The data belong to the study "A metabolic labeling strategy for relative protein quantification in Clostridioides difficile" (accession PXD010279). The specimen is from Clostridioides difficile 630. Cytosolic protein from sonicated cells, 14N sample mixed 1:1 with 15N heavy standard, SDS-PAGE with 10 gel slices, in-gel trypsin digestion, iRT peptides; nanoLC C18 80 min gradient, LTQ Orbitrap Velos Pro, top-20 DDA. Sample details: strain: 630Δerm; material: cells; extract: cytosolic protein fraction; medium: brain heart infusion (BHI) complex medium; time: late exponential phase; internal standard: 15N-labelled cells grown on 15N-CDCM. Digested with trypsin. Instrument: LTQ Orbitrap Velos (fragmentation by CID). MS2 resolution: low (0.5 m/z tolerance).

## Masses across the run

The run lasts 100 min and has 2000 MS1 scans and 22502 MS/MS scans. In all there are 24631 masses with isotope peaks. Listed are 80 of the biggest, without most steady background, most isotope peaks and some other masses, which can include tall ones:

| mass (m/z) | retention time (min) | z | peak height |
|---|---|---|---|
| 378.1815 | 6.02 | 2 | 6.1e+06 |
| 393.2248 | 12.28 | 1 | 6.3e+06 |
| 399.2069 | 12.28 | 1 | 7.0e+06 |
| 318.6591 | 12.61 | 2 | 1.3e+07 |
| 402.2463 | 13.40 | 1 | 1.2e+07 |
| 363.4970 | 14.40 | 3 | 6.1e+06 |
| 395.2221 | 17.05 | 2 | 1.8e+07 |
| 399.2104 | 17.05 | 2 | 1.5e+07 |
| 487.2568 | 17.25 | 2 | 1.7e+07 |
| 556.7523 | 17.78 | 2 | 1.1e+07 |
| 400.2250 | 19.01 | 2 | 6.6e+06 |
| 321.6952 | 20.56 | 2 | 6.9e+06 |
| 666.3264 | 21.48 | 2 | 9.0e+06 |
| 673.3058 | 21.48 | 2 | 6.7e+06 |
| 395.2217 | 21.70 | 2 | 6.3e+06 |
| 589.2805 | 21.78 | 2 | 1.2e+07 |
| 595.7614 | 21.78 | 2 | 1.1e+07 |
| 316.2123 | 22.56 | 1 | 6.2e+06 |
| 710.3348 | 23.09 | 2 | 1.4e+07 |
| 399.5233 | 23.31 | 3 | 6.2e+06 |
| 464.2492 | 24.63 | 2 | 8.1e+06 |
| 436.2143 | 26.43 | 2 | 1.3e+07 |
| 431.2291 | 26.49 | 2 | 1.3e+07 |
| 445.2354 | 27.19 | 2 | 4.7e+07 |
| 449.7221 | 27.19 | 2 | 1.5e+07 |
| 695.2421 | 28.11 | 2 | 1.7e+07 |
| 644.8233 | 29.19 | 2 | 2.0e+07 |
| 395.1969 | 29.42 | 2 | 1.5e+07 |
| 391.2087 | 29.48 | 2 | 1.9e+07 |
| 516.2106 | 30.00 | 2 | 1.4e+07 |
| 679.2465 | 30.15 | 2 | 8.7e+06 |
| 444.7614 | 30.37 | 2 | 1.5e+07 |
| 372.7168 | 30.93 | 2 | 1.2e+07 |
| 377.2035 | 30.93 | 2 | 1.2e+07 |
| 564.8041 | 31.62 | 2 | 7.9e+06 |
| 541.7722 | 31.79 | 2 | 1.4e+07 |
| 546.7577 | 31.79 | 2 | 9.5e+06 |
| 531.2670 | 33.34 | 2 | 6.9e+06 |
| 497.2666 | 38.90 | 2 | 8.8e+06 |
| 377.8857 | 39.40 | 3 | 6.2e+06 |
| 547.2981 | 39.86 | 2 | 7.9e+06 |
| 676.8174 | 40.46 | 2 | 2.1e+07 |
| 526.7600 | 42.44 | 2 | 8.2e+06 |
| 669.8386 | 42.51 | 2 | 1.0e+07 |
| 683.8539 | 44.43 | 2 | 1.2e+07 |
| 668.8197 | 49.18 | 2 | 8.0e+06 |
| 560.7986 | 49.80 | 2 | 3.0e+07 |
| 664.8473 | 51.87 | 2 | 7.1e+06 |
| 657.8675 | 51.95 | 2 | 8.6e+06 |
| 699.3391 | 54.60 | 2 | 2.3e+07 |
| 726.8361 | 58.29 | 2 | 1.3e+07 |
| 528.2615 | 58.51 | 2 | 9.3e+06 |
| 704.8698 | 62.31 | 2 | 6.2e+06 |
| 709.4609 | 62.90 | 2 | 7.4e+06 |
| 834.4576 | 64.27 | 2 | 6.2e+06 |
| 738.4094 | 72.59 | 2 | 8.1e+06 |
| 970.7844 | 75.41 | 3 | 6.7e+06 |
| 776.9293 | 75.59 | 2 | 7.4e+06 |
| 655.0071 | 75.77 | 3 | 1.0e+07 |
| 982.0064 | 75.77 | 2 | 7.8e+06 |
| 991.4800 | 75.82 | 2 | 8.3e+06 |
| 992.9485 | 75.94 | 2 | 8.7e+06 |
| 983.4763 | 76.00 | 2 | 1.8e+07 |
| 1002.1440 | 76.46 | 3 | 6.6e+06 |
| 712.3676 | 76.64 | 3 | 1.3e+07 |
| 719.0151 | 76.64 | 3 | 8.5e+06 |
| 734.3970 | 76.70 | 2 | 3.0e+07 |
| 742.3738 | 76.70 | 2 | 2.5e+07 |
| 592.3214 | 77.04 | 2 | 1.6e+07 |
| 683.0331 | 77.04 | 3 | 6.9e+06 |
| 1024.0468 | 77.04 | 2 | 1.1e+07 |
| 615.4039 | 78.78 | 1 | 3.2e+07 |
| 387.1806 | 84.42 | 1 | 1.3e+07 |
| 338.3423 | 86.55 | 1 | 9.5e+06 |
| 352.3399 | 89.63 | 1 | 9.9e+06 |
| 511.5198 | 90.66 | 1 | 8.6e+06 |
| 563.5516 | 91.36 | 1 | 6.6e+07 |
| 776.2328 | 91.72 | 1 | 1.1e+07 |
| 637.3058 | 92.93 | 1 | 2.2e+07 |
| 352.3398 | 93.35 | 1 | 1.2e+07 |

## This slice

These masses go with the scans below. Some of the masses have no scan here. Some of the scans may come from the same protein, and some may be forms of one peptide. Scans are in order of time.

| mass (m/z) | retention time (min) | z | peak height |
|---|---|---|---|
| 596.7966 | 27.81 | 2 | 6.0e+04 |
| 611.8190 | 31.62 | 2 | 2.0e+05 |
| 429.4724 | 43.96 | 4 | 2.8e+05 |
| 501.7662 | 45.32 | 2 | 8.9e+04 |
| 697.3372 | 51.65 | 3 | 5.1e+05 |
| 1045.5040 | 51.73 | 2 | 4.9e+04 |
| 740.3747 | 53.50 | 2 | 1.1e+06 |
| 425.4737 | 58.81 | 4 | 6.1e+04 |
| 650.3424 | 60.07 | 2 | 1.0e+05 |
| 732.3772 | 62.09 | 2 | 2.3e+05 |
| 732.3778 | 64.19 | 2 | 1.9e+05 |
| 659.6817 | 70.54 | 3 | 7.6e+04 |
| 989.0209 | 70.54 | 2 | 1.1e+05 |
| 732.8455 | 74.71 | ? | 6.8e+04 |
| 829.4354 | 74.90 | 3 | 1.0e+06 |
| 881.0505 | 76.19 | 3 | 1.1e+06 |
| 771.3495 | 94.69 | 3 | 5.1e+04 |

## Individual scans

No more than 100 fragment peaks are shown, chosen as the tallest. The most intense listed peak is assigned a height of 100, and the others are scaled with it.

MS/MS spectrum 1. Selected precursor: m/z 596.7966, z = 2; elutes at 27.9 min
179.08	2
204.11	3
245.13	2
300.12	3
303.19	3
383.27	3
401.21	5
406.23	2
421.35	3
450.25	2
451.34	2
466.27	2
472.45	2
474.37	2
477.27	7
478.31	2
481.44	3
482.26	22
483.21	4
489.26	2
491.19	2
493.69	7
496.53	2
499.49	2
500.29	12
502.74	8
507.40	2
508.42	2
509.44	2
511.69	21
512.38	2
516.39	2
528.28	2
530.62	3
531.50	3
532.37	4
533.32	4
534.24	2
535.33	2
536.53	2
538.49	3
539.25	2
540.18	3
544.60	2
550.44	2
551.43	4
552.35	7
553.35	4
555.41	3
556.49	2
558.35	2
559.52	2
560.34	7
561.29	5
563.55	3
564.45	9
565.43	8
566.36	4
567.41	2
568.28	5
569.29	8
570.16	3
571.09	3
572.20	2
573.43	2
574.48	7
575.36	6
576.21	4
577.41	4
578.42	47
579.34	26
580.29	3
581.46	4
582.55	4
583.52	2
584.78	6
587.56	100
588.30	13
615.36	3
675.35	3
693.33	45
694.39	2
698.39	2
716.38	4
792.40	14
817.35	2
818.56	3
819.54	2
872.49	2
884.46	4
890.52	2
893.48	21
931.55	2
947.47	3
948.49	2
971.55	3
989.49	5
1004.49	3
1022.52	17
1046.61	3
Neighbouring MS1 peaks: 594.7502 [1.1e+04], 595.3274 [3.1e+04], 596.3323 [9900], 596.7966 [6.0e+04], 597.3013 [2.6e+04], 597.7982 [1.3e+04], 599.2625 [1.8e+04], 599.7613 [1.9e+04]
Plausible peptides:
1. AVETVDTC(+71.04)VGK - confident, 99%
Fragment assignments:
  204.11 y2
  300.12 b3
  303.19 y3
  383.27 b4-H2O
  401.21 b4
  477.27 y4
  478.31 y4 isotope
  482.26 b5-H2O
  483.21 b5-H2O isotope
  500.29 b5
  511.69 y9^2
  560.34 y5-H2O
  578.42 y5
  587.56 prec-H2O^2
  615.36 b6
  675.35 y6-H2O
  693.33 y6
  694.39 y6 isotope
  698.39 b7-H2O
  716.38 b7
  792.40 y7
  872.49 b8-H2O
  890.52 b8
  893.48 y8
  971.55 b9-H2O
  989.49 b9
  1004.49 y9-H2O
  1022.52 y9
  1046.61 b10

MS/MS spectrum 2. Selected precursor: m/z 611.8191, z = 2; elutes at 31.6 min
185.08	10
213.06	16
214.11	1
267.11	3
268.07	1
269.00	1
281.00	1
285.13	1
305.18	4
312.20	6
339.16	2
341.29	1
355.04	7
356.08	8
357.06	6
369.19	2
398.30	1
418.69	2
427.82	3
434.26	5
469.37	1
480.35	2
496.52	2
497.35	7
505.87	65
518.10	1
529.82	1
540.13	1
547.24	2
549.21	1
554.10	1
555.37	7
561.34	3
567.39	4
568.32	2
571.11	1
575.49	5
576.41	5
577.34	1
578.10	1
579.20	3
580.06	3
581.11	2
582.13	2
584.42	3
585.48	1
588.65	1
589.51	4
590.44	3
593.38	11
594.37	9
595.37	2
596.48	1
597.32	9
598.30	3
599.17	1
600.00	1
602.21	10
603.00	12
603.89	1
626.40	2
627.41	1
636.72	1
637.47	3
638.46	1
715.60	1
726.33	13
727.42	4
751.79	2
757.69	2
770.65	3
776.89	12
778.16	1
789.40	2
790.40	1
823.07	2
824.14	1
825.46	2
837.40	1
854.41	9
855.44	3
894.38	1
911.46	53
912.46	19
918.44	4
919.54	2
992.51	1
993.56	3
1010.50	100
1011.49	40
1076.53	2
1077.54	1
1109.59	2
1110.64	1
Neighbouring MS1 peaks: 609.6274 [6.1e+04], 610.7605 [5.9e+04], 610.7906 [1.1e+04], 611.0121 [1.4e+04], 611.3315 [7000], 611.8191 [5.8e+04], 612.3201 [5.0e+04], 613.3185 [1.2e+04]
Plausible peptides:
1. IVVGQEYESAK - confident, 99%
Fragment assignments:
  185.08 a2
  213.06 b2
  305.18 y3
  312.20 b3
  427.82 y7^2
  434.26 y4
  480.35 b5-NH3
  497.35 b5
  505.87 y9^2
  555.37 y10^2
  579.20 y5-H2O
  597.32 y5
  598.30 y5 isotope
  603.00 prec-H2O^2
  626.40 b6
  627.41 b6 isotope
  726.33 y6
  727.42 y6 isotope
  789.40 b7
  790.40 b7 isotope
  854.41 y7
  855.44 y7 isotope
  911.46 y8
  912.46 y8 isotope
  918.44 b8
  919.54 b8 isotope
  993.56 y9-NH3
  1010.50 y9
  1011.49 y9 isotope
  1109.59 y10
  1110.64 y10 isotope

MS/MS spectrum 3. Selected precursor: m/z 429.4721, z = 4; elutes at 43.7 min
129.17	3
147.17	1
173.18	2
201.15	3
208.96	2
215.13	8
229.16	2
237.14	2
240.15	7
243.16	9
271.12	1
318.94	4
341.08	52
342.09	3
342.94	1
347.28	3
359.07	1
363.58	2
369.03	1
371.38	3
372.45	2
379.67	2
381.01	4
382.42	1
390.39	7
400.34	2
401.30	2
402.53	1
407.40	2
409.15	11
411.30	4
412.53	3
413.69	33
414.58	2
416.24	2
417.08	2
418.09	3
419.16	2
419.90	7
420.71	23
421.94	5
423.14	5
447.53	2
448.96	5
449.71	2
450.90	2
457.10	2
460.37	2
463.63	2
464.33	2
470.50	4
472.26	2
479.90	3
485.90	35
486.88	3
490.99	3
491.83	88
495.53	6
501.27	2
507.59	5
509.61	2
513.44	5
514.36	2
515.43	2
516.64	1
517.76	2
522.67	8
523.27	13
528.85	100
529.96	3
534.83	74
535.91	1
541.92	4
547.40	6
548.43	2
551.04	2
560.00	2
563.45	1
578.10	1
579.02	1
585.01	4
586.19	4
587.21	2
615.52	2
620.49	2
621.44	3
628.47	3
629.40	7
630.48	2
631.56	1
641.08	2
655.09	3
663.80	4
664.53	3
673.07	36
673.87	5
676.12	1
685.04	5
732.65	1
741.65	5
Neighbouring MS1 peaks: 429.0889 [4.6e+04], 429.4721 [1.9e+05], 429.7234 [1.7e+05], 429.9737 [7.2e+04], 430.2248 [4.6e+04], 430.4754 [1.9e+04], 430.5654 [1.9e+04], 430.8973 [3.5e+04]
Plausible peptides:
1. LEKPEEM(+15.99)TGHSLISK - confident, 99%
Fragment assignments:
  215.13 a2
  243.16 b2
  347.28 y3
  491.83 y13^3
  534.83 y14^3
  547.40 y5
  548.43 y5 isotope
  673.07 y12^2

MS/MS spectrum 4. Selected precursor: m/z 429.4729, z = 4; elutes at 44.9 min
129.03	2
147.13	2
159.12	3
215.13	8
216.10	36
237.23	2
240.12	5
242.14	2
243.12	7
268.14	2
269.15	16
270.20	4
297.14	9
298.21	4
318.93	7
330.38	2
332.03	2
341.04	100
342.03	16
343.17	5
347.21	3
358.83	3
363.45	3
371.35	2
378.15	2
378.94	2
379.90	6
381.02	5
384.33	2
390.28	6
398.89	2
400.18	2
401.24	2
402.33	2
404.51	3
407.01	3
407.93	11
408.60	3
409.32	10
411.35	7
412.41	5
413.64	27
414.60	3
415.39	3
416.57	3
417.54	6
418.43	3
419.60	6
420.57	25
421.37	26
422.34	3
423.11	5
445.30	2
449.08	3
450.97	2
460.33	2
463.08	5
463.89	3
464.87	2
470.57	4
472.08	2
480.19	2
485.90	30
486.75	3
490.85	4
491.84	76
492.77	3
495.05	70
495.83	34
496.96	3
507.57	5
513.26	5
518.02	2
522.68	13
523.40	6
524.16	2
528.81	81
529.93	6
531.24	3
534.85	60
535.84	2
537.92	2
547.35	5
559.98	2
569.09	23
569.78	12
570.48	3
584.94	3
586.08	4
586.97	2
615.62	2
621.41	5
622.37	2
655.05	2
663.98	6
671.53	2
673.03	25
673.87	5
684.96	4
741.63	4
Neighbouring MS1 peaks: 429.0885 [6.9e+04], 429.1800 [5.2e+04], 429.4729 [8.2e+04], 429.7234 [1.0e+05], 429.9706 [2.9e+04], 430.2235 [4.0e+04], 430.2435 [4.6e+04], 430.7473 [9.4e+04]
The same precursor as scan 3. Recurring here: that scan's b2, y3, y5, y12^2, y13^3 and y14^3.
Plausible peptides:
1. LEKPEEM(+15.99)TGHSLISK - confident, 99%
Fragment assignments:
  147.13 y1
  243.12 b2
  347.21 y3
  460.33 y4
  491.84 y13^3
  495.05 y9^2 or b13^3
  534.85 y14^3
  547.35 y5
  673.03 y12^2

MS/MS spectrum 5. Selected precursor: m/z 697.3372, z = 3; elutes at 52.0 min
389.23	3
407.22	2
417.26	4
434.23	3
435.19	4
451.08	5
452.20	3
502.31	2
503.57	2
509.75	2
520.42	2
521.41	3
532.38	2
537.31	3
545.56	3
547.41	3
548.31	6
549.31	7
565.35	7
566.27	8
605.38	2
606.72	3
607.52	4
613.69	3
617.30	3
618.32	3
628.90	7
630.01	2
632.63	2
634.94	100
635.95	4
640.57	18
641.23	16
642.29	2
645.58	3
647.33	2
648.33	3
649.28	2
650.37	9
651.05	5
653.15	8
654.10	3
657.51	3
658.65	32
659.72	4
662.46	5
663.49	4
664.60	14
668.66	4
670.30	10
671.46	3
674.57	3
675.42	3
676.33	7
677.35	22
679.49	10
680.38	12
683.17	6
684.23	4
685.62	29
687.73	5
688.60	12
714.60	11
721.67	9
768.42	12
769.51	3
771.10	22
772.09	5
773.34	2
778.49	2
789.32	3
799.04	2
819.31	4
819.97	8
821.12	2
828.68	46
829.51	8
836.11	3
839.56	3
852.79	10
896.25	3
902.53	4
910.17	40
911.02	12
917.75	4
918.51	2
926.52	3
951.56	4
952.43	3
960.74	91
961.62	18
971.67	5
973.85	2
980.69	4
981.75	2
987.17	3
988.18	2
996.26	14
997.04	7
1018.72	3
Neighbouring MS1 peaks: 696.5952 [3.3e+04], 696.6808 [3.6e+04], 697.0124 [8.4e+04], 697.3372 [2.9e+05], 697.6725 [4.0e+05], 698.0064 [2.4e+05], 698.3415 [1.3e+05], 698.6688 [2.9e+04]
Plausible peptides:
1. VATYDLKPEM(+15.99)SAYELTDK - confident, 99%
Fragment assignments:
  435.19 b4
  605.38 y5
  650.37 y11^2
  664.60 y17^3
  714.60 y12^2
  768.42 y6
  769.51 y6 isotope
  771.10 y13^2
  828.68 y14^2
  910.17 y15^2
  926.52 y8
  960.74 y16^2
  996.26 y17^2

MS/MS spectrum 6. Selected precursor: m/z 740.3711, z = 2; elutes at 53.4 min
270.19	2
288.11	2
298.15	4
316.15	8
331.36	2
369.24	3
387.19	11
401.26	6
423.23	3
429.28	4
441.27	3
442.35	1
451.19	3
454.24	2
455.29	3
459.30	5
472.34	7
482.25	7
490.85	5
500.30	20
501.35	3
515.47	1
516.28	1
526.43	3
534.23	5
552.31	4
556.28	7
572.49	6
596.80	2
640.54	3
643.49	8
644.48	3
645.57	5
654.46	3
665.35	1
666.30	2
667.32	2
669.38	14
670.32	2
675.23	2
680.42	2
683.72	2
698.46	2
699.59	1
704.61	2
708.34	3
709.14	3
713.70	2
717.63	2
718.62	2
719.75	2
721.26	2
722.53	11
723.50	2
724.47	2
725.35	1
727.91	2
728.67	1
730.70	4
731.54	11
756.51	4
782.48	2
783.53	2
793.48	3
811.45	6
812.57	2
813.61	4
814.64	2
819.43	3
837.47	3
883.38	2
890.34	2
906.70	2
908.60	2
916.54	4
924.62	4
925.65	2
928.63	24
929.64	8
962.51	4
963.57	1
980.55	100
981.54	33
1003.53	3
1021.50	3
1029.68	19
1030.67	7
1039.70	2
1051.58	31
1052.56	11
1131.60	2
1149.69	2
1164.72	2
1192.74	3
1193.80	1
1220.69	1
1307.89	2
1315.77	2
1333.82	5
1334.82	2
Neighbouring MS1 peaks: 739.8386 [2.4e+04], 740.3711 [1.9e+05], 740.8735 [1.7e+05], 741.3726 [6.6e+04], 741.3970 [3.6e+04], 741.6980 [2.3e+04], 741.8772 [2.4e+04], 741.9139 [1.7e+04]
Plausible peptides:
1. LSDIAPTILDM(+15.99)M(+15.99)K - probable, 90%
Fragment assignments:
  298.15 b3-H2O
  316.15 b3
  401.26 a4
  423.23 y3-H2O
  429.28 b4
  441.27 y3
  472.34 a5
  490.85 y8^2
  500.30 b5
  501.35 b5 isotope
  526.43 y9^2
  556.28 y4
  669.38 y5
  670.32 y5 isotope
  731.54 prec-H2O^2
  782.48 y6
  793.48 b8-H2O
  811.45 b8
  812.57 b8 isotope
  924.62 b9
  925.65 b9 isotope
  962.51 y8-H2O
  980.55 y8
  981.54 y8 isotope
  1051.58 y9
  1052.56 y9 isotope
  1333.82 b12
  1334.82 b12 isotope

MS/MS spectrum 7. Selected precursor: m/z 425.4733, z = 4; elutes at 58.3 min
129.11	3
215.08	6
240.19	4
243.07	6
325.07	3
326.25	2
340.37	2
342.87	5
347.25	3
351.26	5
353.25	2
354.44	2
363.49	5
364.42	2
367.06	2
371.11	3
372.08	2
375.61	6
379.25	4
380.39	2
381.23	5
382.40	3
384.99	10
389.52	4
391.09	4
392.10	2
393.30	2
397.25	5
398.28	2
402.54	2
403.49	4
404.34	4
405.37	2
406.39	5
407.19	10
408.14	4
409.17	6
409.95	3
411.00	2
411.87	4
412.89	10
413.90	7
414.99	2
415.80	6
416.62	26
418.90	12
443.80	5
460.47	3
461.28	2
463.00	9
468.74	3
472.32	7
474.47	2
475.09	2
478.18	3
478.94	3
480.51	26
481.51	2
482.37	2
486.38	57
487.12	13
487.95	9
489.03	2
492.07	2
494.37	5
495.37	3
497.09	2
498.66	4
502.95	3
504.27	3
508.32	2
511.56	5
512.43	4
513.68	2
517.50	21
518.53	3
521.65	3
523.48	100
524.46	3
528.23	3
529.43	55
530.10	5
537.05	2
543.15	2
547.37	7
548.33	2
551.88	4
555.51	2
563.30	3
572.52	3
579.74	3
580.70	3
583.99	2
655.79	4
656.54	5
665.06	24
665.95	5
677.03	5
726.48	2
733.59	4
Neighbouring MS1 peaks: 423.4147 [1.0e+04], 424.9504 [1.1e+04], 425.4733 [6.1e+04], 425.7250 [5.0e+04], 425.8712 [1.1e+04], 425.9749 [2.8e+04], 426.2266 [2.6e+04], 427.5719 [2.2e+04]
Compared with scan 3, the neutral mass is about 16.00 Da lighter. The peaks in common include that scan's b2, y3 and y5. Shifted by that mass, divided by the ion's charge: scan 3's y12^2 to 665.06, y13^3 to 486.38, y14^3 to 529.43.
Plausible peptides:
1. LEKPEEMTGHSLISK - confident, 99%
Fragment assignments:
  243.07 b2
  347.25 y3
  384.99 b10^3
  412.89 y8-H2O^2
  486.38 y13^3
  487.12 y9^2
  523.48 y14-H2O^3
  529.43 y14^3
  547.37 y5
  548.33 y5 isotope
  665.06 y12^2

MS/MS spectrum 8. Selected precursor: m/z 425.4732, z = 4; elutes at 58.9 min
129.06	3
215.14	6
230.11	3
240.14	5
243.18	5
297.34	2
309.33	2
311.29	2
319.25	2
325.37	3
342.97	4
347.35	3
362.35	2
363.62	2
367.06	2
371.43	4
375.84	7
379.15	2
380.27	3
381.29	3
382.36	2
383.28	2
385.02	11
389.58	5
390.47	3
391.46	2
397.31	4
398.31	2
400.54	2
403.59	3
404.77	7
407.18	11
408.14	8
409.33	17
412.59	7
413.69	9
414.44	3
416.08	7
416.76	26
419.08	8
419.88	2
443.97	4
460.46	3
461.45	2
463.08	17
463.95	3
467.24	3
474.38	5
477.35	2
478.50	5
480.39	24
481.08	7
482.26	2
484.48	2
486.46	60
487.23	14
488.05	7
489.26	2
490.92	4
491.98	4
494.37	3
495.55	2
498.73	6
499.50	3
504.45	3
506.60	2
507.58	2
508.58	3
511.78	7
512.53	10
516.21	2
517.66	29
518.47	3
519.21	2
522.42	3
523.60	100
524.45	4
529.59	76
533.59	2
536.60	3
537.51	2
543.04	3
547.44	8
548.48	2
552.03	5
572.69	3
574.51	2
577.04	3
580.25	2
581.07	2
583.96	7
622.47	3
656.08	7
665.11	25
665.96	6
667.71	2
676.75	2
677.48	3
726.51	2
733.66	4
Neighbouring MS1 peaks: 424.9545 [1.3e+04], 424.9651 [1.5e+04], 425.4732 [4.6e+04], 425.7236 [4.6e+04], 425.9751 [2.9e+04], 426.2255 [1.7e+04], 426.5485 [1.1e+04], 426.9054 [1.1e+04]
The same precursor as scan 7. Recurring here: scan 7's b2, b10^3, y5, y12^2, y13^3 and y14^3.
Plausible peptides:
1. LEKPEEMTGHSLISK - confident, 98%
Fragment assignments:
  243.18 b2
  385.02 b10^3
  486.46 y13^3
  529.59 y14^3
  547.44 y5
  548.48 y5 isotope
  665.11 y12^2

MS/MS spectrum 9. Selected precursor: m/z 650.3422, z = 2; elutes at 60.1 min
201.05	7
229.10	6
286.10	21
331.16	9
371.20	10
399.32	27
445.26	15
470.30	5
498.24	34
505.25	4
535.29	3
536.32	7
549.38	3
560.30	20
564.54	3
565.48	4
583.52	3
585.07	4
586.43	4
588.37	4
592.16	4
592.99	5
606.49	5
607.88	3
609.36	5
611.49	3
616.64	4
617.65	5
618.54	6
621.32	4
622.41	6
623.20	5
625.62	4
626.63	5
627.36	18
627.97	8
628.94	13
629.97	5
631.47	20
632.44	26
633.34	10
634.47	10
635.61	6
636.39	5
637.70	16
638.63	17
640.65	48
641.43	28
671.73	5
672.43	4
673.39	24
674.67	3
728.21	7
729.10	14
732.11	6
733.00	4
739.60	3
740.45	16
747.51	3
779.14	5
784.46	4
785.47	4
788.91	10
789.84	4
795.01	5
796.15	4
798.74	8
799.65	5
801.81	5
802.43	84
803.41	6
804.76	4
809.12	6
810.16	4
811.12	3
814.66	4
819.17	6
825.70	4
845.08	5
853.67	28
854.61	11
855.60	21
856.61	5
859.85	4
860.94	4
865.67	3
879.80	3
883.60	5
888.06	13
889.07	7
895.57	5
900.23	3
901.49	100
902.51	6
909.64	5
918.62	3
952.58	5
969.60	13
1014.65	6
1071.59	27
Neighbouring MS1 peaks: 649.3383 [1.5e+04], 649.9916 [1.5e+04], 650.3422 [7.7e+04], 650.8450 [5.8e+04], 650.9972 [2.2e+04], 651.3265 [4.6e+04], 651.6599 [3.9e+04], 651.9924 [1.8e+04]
Plausible peptides:
1. DLGLVELDNPSK - confident, 99%
Fragment assignments:
  229.10 b2
  286.10 b3
  331.16 y3
  371.20 a4
  399.32 b4
  445.26 y4
  470.30 a5
  498.24 b5
  560.30 y5
  609.36 b6-H2O
  627.36 b6
  673.39 y6
  740.45 b7
  784.46 y7-H2O
  802.43 y7
  803.41 y7 isotope
  855.60 b8
  856.61 b8 isotope
  901.49 y8
  902.51 y8 isotope
  952.58 b9-NH3
  969.60 b9
  1014.65 y9
  1071.59 y10

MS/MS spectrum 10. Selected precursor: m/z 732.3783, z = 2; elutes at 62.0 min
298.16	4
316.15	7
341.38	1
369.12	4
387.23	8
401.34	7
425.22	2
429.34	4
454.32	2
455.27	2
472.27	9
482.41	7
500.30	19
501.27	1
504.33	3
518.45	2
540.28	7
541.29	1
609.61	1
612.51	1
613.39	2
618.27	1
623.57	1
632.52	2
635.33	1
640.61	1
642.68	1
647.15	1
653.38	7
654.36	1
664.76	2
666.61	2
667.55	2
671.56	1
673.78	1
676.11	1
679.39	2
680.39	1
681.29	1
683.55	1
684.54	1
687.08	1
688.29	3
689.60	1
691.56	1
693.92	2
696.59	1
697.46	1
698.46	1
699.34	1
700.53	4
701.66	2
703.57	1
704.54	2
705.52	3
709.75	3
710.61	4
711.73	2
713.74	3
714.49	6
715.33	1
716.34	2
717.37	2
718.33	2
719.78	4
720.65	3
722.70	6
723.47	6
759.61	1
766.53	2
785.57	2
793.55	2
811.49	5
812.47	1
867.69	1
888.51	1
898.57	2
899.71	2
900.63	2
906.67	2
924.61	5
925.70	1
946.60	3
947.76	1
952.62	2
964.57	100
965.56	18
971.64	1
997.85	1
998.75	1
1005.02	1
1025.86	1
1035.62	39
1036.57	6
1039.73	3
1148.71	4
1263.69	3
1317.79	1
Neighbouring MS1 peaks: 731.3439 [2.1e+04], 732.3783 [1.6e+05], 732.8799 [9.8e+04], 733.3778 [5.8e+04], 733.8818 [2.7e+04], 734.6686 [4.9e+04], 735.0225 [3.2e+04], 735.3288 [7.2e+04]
Relative to scan 6, the neutral mass is about 15.99 Da lighter. Recurring here: scan 6's b3, b4, b5, b8 and b9. Shifted by that mass: that scan's y3 to 425.22, y4 to 540.28, y5 to 653.38, y6 to 766.53, y8 to 964.57.
Plausible peptides:
1. LSDIAPTILDM(+15.99)MK - possible, 55%
2. LSDIAPTILDMM(+15.99)K - possible, 40%
Too few site-determining ions to place the modification firmly.
Fragment assignments (top candidate):
  298.16 b3-H2O
  316.15 b3
  401.34 a4
  425.22 y3
  429.34 b4
  472.27 a5
  482.41 b5-H2O
  500.30 b5
  501.27 b5 isotope
  518.45 y9^2
  540.28 y4
  541.29 y4 isotope
  653.38 y5
  654.36 y5 isotope
  766.53 y6
  811.49 b8
  812.47 b8 isotope
  924.61 b9
  925.70 b9 isotope
  946.60 y8-H2O
  947.76 y8-H2O isotope
  964.57 y8
  965.56 y8 isotope
  1035.62 y9
  1036.57 y9 isotope
  1039.73 b10
  1148.71 y10
  1263.69 y11

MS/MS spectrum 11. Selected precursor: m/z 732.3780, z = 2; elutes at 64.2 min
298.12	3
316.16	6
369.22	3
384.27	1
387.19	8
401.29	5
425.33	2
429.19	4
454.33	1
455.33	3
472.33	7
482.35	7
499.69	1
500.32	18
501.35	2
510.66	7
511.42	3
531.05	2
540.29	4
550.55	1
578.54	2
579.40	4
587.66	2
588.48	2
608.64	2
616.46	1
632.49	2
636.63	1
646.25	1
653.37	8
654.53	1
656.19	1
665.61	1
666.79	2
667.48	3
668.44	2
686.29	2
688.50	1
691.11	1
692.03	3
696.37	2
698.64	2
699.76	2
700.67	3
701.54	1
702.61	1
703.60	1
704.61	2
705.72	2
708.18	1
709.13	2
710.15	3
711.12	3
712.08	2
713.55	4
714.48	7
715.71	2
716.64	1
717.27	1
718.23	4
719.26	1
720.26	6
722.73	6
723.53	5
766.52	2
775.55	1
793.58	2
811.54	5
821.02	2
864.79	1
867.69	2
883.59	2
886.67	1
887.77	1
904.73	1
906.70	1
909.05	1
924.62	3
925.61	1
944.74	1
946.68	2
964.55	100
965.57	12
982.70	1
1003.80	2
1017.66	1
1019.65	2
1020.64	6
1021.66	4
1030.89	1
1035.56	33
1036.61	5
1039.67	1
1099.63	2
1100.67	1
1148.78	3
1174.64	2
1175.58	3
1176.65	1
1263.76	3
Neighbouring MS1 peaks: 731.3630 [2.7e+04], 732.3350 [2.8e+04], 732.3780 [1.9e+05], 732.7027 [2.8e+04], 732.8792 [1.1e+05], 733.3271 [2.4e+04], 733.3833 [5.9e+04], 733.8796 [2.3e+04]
Relative to scan 6, the neutral mass is about 15.99 Da lighter. Shared peaks include that scan's b3, b4, b5, b8 and b9. Shifted by that mass: that scan's y4 to 540.29, y5 to 653.37, y6 to 766.52, y8 to 964.55, y9 to 1035.56.
Plausible peptides:
1. LSDIAPTILDM(+15.99)MK - possible, 55%
2. LSDIAPTILDMM(+15.99)K - possible, 45%
Too few site-determining ions to place the modification firmly.
Fragment assignments (top candidate):
  298.12 b3-H2O
  316.16 b3
  401.29 a4
  429.19 b4
  472.33 a5
  482.35 b5-H2O
  500.32 b5
  501.35 b5 isotope
  540.29 y4
  579.40 b6-H2O
  632.49 y11^2
  653.37 y5
  654.53 y5 isotope
  766.52 y6
  811.54 b8
  924.62 b9
  925.61 b9 isotope
  964.55 y8
  965.57 y8 isotope
  1035.56 y9
  1036.61 y9 isotope
  1148.78 y10
  1263.76 y11

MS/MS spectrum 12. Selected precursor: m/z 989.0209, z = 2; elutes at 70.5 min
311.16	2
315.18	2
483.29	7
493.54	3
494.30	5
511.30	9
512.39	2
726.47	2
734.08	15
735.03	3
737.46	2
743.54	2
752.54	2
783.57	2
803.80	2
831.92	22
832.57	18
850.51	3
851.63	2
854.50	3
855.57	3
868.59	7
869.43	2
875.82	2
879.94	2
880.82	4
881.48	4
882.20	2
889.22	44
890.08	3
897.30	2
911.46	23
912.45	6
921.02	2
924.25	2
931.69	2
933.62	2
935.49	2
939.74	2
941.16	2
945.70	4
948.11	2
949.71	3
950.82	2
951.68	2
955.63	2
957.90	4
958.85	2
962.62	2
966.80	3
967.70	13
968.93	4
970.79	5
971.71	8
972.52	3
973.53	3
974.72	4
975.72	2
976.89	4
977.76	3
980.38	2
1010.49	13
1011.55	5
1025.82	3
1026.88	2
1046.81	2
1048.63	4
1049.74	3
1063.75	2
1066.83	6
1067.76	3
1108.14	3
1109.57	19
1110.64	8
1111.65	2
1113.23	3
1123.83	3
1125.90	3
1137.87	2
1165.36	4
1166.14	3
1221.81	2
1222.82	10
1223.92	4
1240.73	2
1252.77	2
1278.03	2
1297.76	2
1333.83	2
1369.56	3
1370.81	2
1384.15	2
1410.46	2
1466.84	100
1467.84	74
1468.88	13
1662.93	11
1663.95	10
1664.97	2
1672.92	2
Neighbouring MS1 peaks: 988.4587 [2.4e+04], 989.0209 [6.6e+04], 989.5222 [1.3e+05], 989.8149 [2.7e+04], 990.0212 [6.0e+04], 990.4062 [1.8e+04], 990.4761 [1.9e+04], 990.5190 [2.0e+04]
Compared with scan 2, the neutral mass is about 754.40 Da heavier. Shared peaks include scan 2's y7, y8, y9 and y10. Moved by the same mass: that scan's b2 to 967.70 (b9 here), b3 to 1066.83 (b10 here), b8 to 1672.92 (b15 here).
Plausible peptides:
1. SINPVPFIVVGQEYESAK - confident, 99%
Fragment assignments:
  315.18 b3
  483.29 a5
  494.30 b5-NH3
  511.30 b5
  512.39 b5 isotope
  734.08 y13^2
  737.46 b7-H2O
  831.92 y15^2
  850.51 b8-H2O
  854.50 y7
  868.59 b8
  869.43 b8 isotope
  889.22 y16^2
  911.46 y8
  912.45 y8 isotope
  945.70 y17^2
  949.71 b9-H2O
  950.82 b9-H2O isotope
  967.70 b9
  1010.49 y9
  1011.55 y9 isotope
  1048.63 b10-H2O
  1066.83 b10
  1067.76 b10 isotope
  1109.57 y10
  1110.64 y10 isotope
  1123.83 b11
  1222.82 y11
  1223.92 y11 isotope
  1466.84 y13
  1467.84 y13 isotope
  1662.93 y15
  1663.95 y15 isotope
  1672.92 b15

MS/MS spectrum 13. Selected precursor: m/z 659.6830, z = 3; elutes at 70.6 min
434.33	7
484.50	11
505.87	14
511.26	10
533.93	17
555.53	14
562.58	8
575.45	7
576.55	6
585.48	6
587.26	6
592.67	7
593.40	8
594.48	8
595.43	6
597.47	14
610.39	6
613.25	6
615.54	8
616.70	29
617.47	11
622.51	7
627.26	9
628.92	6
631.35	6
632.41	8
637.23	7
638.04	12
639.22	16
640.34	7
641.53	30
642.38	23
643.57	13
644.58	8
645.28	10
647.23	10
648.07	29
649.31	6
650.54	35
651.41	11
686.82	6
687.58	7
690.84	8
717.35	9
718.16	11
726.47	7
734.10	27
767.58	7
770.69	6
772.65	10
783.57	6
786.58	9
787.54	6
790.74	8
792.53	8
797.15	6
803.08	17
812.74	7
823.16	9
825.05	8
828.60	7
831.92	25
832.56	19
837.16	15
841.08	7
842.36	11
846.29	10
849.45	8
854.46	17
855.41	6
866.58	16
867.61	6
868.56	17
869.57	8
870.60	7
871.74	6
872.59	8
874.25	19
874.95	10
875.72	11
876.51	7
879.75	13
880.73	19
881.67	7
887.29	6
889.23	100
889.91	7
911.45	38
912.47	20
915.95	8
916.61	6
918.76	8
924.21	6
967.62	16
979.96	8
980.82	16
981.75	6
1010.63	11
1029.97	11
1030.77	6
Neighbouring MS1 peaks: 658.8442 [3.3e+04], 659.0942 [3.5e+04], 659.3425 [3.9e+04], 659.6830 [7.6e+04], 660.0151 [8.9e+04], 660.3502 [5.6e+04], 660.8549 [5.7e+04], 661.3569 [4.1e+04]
The same neutral mass as scan 12, in a different charge state and at about the same time. The peaks in common include that scan's b8, b9, y7, y8, y9, y13^2, y15^2 and y16^2.
Plausible peptides:
1. SINPVPFIVVGQEYESAK - confident, 99%
Fragment assignments:
  434.33 y4
  484.50 b9^2
  505.87 y9^2
  511.26 b5
  533.93 b10^2
  555.53 y10^2
  597.47 y5
  726.47 y6
  734.10 y13^2
  772.65 b14^2
  783.57 y14^2
  831.92 y15^2
  837.16 b15^2
  854.46 y7
  855.41 y7 isotope
  868.56 b8
  869.57 b8 isotope
  889.23 y16^2
  911.45 y8
  912.47 y8 isotope
  967.62 b9
  1010.63 y9

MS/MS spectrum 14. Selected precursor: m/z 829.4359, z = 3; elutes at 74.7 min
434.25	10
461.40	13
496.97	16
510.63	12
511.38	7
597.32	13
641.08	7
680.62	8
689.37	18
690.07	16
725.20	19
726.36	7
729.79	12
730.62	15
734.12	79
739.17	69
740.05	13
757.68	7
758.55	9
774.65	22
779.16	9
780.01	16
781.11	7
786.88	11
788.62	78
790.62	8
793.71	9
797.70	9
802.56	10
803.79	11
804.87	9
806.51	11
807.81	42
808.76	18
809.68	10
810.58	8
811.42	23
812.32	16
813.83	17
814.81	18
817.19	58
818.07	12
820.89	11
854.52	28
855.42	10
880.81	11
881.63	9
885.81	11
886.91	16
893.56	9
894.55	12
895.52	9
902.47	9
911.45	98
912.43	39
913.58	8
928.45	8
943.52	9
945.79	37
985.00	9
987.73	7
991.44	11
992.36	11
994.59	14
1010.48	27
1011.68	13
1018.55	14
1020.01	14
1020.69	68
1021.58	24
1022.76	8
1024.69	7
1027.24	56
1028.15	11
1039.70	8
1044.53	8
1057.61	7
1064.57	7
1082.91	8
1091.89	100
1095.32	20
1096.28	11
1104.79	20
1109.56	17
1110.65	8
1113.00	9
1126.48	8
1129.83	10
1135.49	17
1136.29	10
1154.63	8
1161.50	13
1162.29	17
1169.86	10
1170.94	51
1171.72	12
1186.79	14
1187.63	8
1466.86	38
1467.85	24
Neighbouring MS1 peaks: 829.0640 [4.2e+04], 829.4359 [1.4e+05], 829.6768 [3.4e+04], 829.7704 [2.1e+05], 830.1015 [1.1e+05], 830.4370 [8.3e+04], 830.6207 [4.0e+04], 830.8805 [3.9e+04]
Relative to scan 12, this peptide measures about 509.26 Da heavier. The peaks in common include scan 12's y7, y8, y9, y10, y13 and y13^2. Moved by the same mass: scan 12's b5 to 1020.69 (b10 here).
Plausible peptides:
1. TVTAHSINPVPFIVVGQEYESAK - confident, 99%
Fragment assignments:
  434.25 y4
  461.40 b9^2
  597.32 y5 or b6
  734.12 y13^2
  739.17 b14^2
  788.62 b15^2
  806.51 b8-H2O
  817.19 b16^2
  854.52 y7
  855.42 y7 isotope
  893.56 y8-H2O or a9
  911.45 y8
  912.43 y8 isotope
  945.79 y17^2 or b18^2
  1010.48 y9
  1020.69 b10
  1021.58 b10 isotope
  1027.24 b19^2
  1057.61 y19^2
  1091.89 b20^2
  1109.56 y10
  1110.65 y10 isotope
  1170.94 b22^2
  1466.86 y13
  1467.85 y13 isotope

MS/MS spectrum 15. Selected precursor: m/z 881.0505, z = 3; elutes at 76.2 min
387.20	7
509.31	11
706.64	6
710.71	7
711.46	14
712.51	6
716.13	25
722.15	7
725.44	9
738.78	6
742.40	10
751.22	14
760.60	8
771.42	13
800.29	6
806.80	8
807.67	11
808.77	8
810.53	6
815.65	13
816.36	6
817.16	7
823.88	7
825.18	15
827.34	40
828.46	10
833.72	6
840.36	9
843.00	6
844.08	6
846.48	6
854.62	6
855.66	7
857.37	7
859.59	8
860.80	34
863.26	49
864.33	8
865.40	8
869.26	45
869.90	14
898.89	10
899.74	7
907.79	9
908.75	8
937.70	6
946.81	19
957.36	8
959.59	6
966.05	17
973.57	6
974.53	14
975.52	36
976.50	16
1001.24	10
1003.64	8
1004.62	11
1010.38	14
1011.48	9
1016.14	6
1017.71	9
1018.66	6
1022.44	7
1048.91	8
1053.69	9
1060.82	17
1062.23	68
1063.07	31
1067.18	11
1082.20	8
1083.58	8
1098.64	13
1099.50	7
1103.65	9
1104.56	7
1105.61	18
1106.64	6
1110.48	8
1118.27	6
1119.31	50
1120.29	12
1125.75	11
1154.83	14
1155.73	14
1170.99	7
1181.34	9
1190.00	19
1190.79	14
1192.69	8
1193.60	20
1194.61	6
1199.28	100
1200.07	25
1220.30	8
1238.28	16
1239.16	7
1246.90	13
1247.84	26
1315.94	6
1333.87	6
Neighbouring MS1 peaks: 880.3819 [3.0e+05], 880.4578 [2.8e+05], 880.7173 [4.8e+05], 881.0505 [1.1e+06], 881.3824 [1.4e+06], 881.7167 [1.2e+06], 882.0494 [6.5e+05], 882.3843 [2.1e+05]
Plausible peptides: no reliable match

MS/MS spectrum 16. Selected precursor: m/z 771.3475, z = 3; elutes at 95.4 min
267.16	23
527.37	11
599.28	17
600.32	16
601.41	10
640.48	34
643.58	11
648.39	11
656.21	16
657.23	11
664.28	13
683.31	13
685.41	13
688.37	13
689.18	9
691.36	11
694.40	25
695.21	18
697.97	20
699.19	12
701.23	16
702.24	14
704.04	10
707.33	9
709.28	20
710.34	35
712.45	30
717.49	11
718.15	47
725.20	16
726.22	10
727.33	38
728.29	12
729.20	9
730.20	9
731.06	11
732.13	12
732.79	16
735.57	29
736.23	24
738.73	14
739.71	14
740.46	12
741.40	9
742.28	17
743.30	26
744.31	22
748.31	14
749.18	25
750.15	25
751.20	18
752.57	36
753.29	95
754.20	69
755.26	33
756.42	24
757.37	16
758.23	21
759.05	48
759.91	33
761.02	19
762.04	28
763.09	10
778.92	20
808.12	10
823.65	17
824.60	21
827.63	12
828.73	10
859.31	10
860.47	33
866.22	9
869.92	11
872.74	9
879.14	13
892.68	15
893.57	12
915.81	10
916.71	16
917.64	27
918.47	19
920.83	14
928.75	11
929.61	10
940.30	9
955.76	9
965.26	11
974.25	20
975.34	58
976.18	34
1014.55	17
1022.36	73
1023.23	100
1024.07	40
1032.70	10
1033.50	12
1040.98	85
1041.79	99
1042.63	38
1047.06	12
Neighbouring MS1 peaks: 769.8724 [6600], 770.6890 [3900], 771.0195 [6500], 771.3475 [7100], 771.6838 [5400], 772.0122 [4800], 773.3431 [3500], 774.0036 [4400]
Plausible peptides: unidentified

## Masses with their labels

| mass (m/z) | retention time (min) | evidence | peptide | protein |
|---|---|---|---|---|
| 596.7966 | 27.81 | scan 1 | AVETVDTC(+71.04)VGK | gpmI |
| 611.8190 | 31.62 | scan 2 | IVVGQEYESAK | gpmI |
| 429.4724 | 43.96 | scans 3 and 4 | LEKPEEM(+15.99)TGHSLISK | gpmI |
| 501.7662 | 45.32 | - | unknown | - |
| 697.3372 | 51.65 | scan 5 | VATYDLKPEM(+15.99)SAYELTDK | gpmI |
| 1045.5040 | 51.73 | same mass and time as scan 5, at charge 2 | VATYDLKPEM(+15.99)SAYELTDK | gpmI |
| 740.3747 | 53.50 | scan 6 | LSDIAPTILDM(+15.99)M(+15.99)K | gpmI |
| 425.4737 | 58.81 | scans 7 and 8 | LEKPEEMTGHSLISK | gpmI |
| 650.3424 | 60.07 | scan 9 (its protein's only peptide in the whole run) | DLGLVELDNPSK | radA (rests on one peptide) |
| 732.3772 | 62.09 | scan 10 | LSDIAPTILDM(+15.99)MK (site uncertain) | gpmI |
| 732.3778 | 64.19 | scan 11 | LSDIAPTILDM(+15.99)MK (site uncertain) | gpmI |
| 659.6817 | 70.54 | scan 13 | SINPVPFIVVGQEYESAK | gpmI |
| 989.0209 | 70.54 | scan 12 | SINPVPFIVVGQEYESAK | gpmI |
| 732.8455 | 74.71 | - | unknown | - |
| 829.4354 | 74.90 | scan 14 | TVTAHSINPVPFIVVGQEYESAK | gpmI |
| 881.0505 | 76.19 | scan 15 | unknown | - |
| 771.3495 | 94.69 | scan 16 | unknown | - |

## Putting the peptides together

- Scans 1, 2, 3, 4, 5, 6, 7, 8, 10, 11, 12, 13 and 14: 7 peptides of 2,3-bisphosphoglycerate-independent phosphoglycerate mutase (gpmI, Q181T7). These scans cover residues 360-377, 412-422, 454-476 and 483-510 of its 510 residues.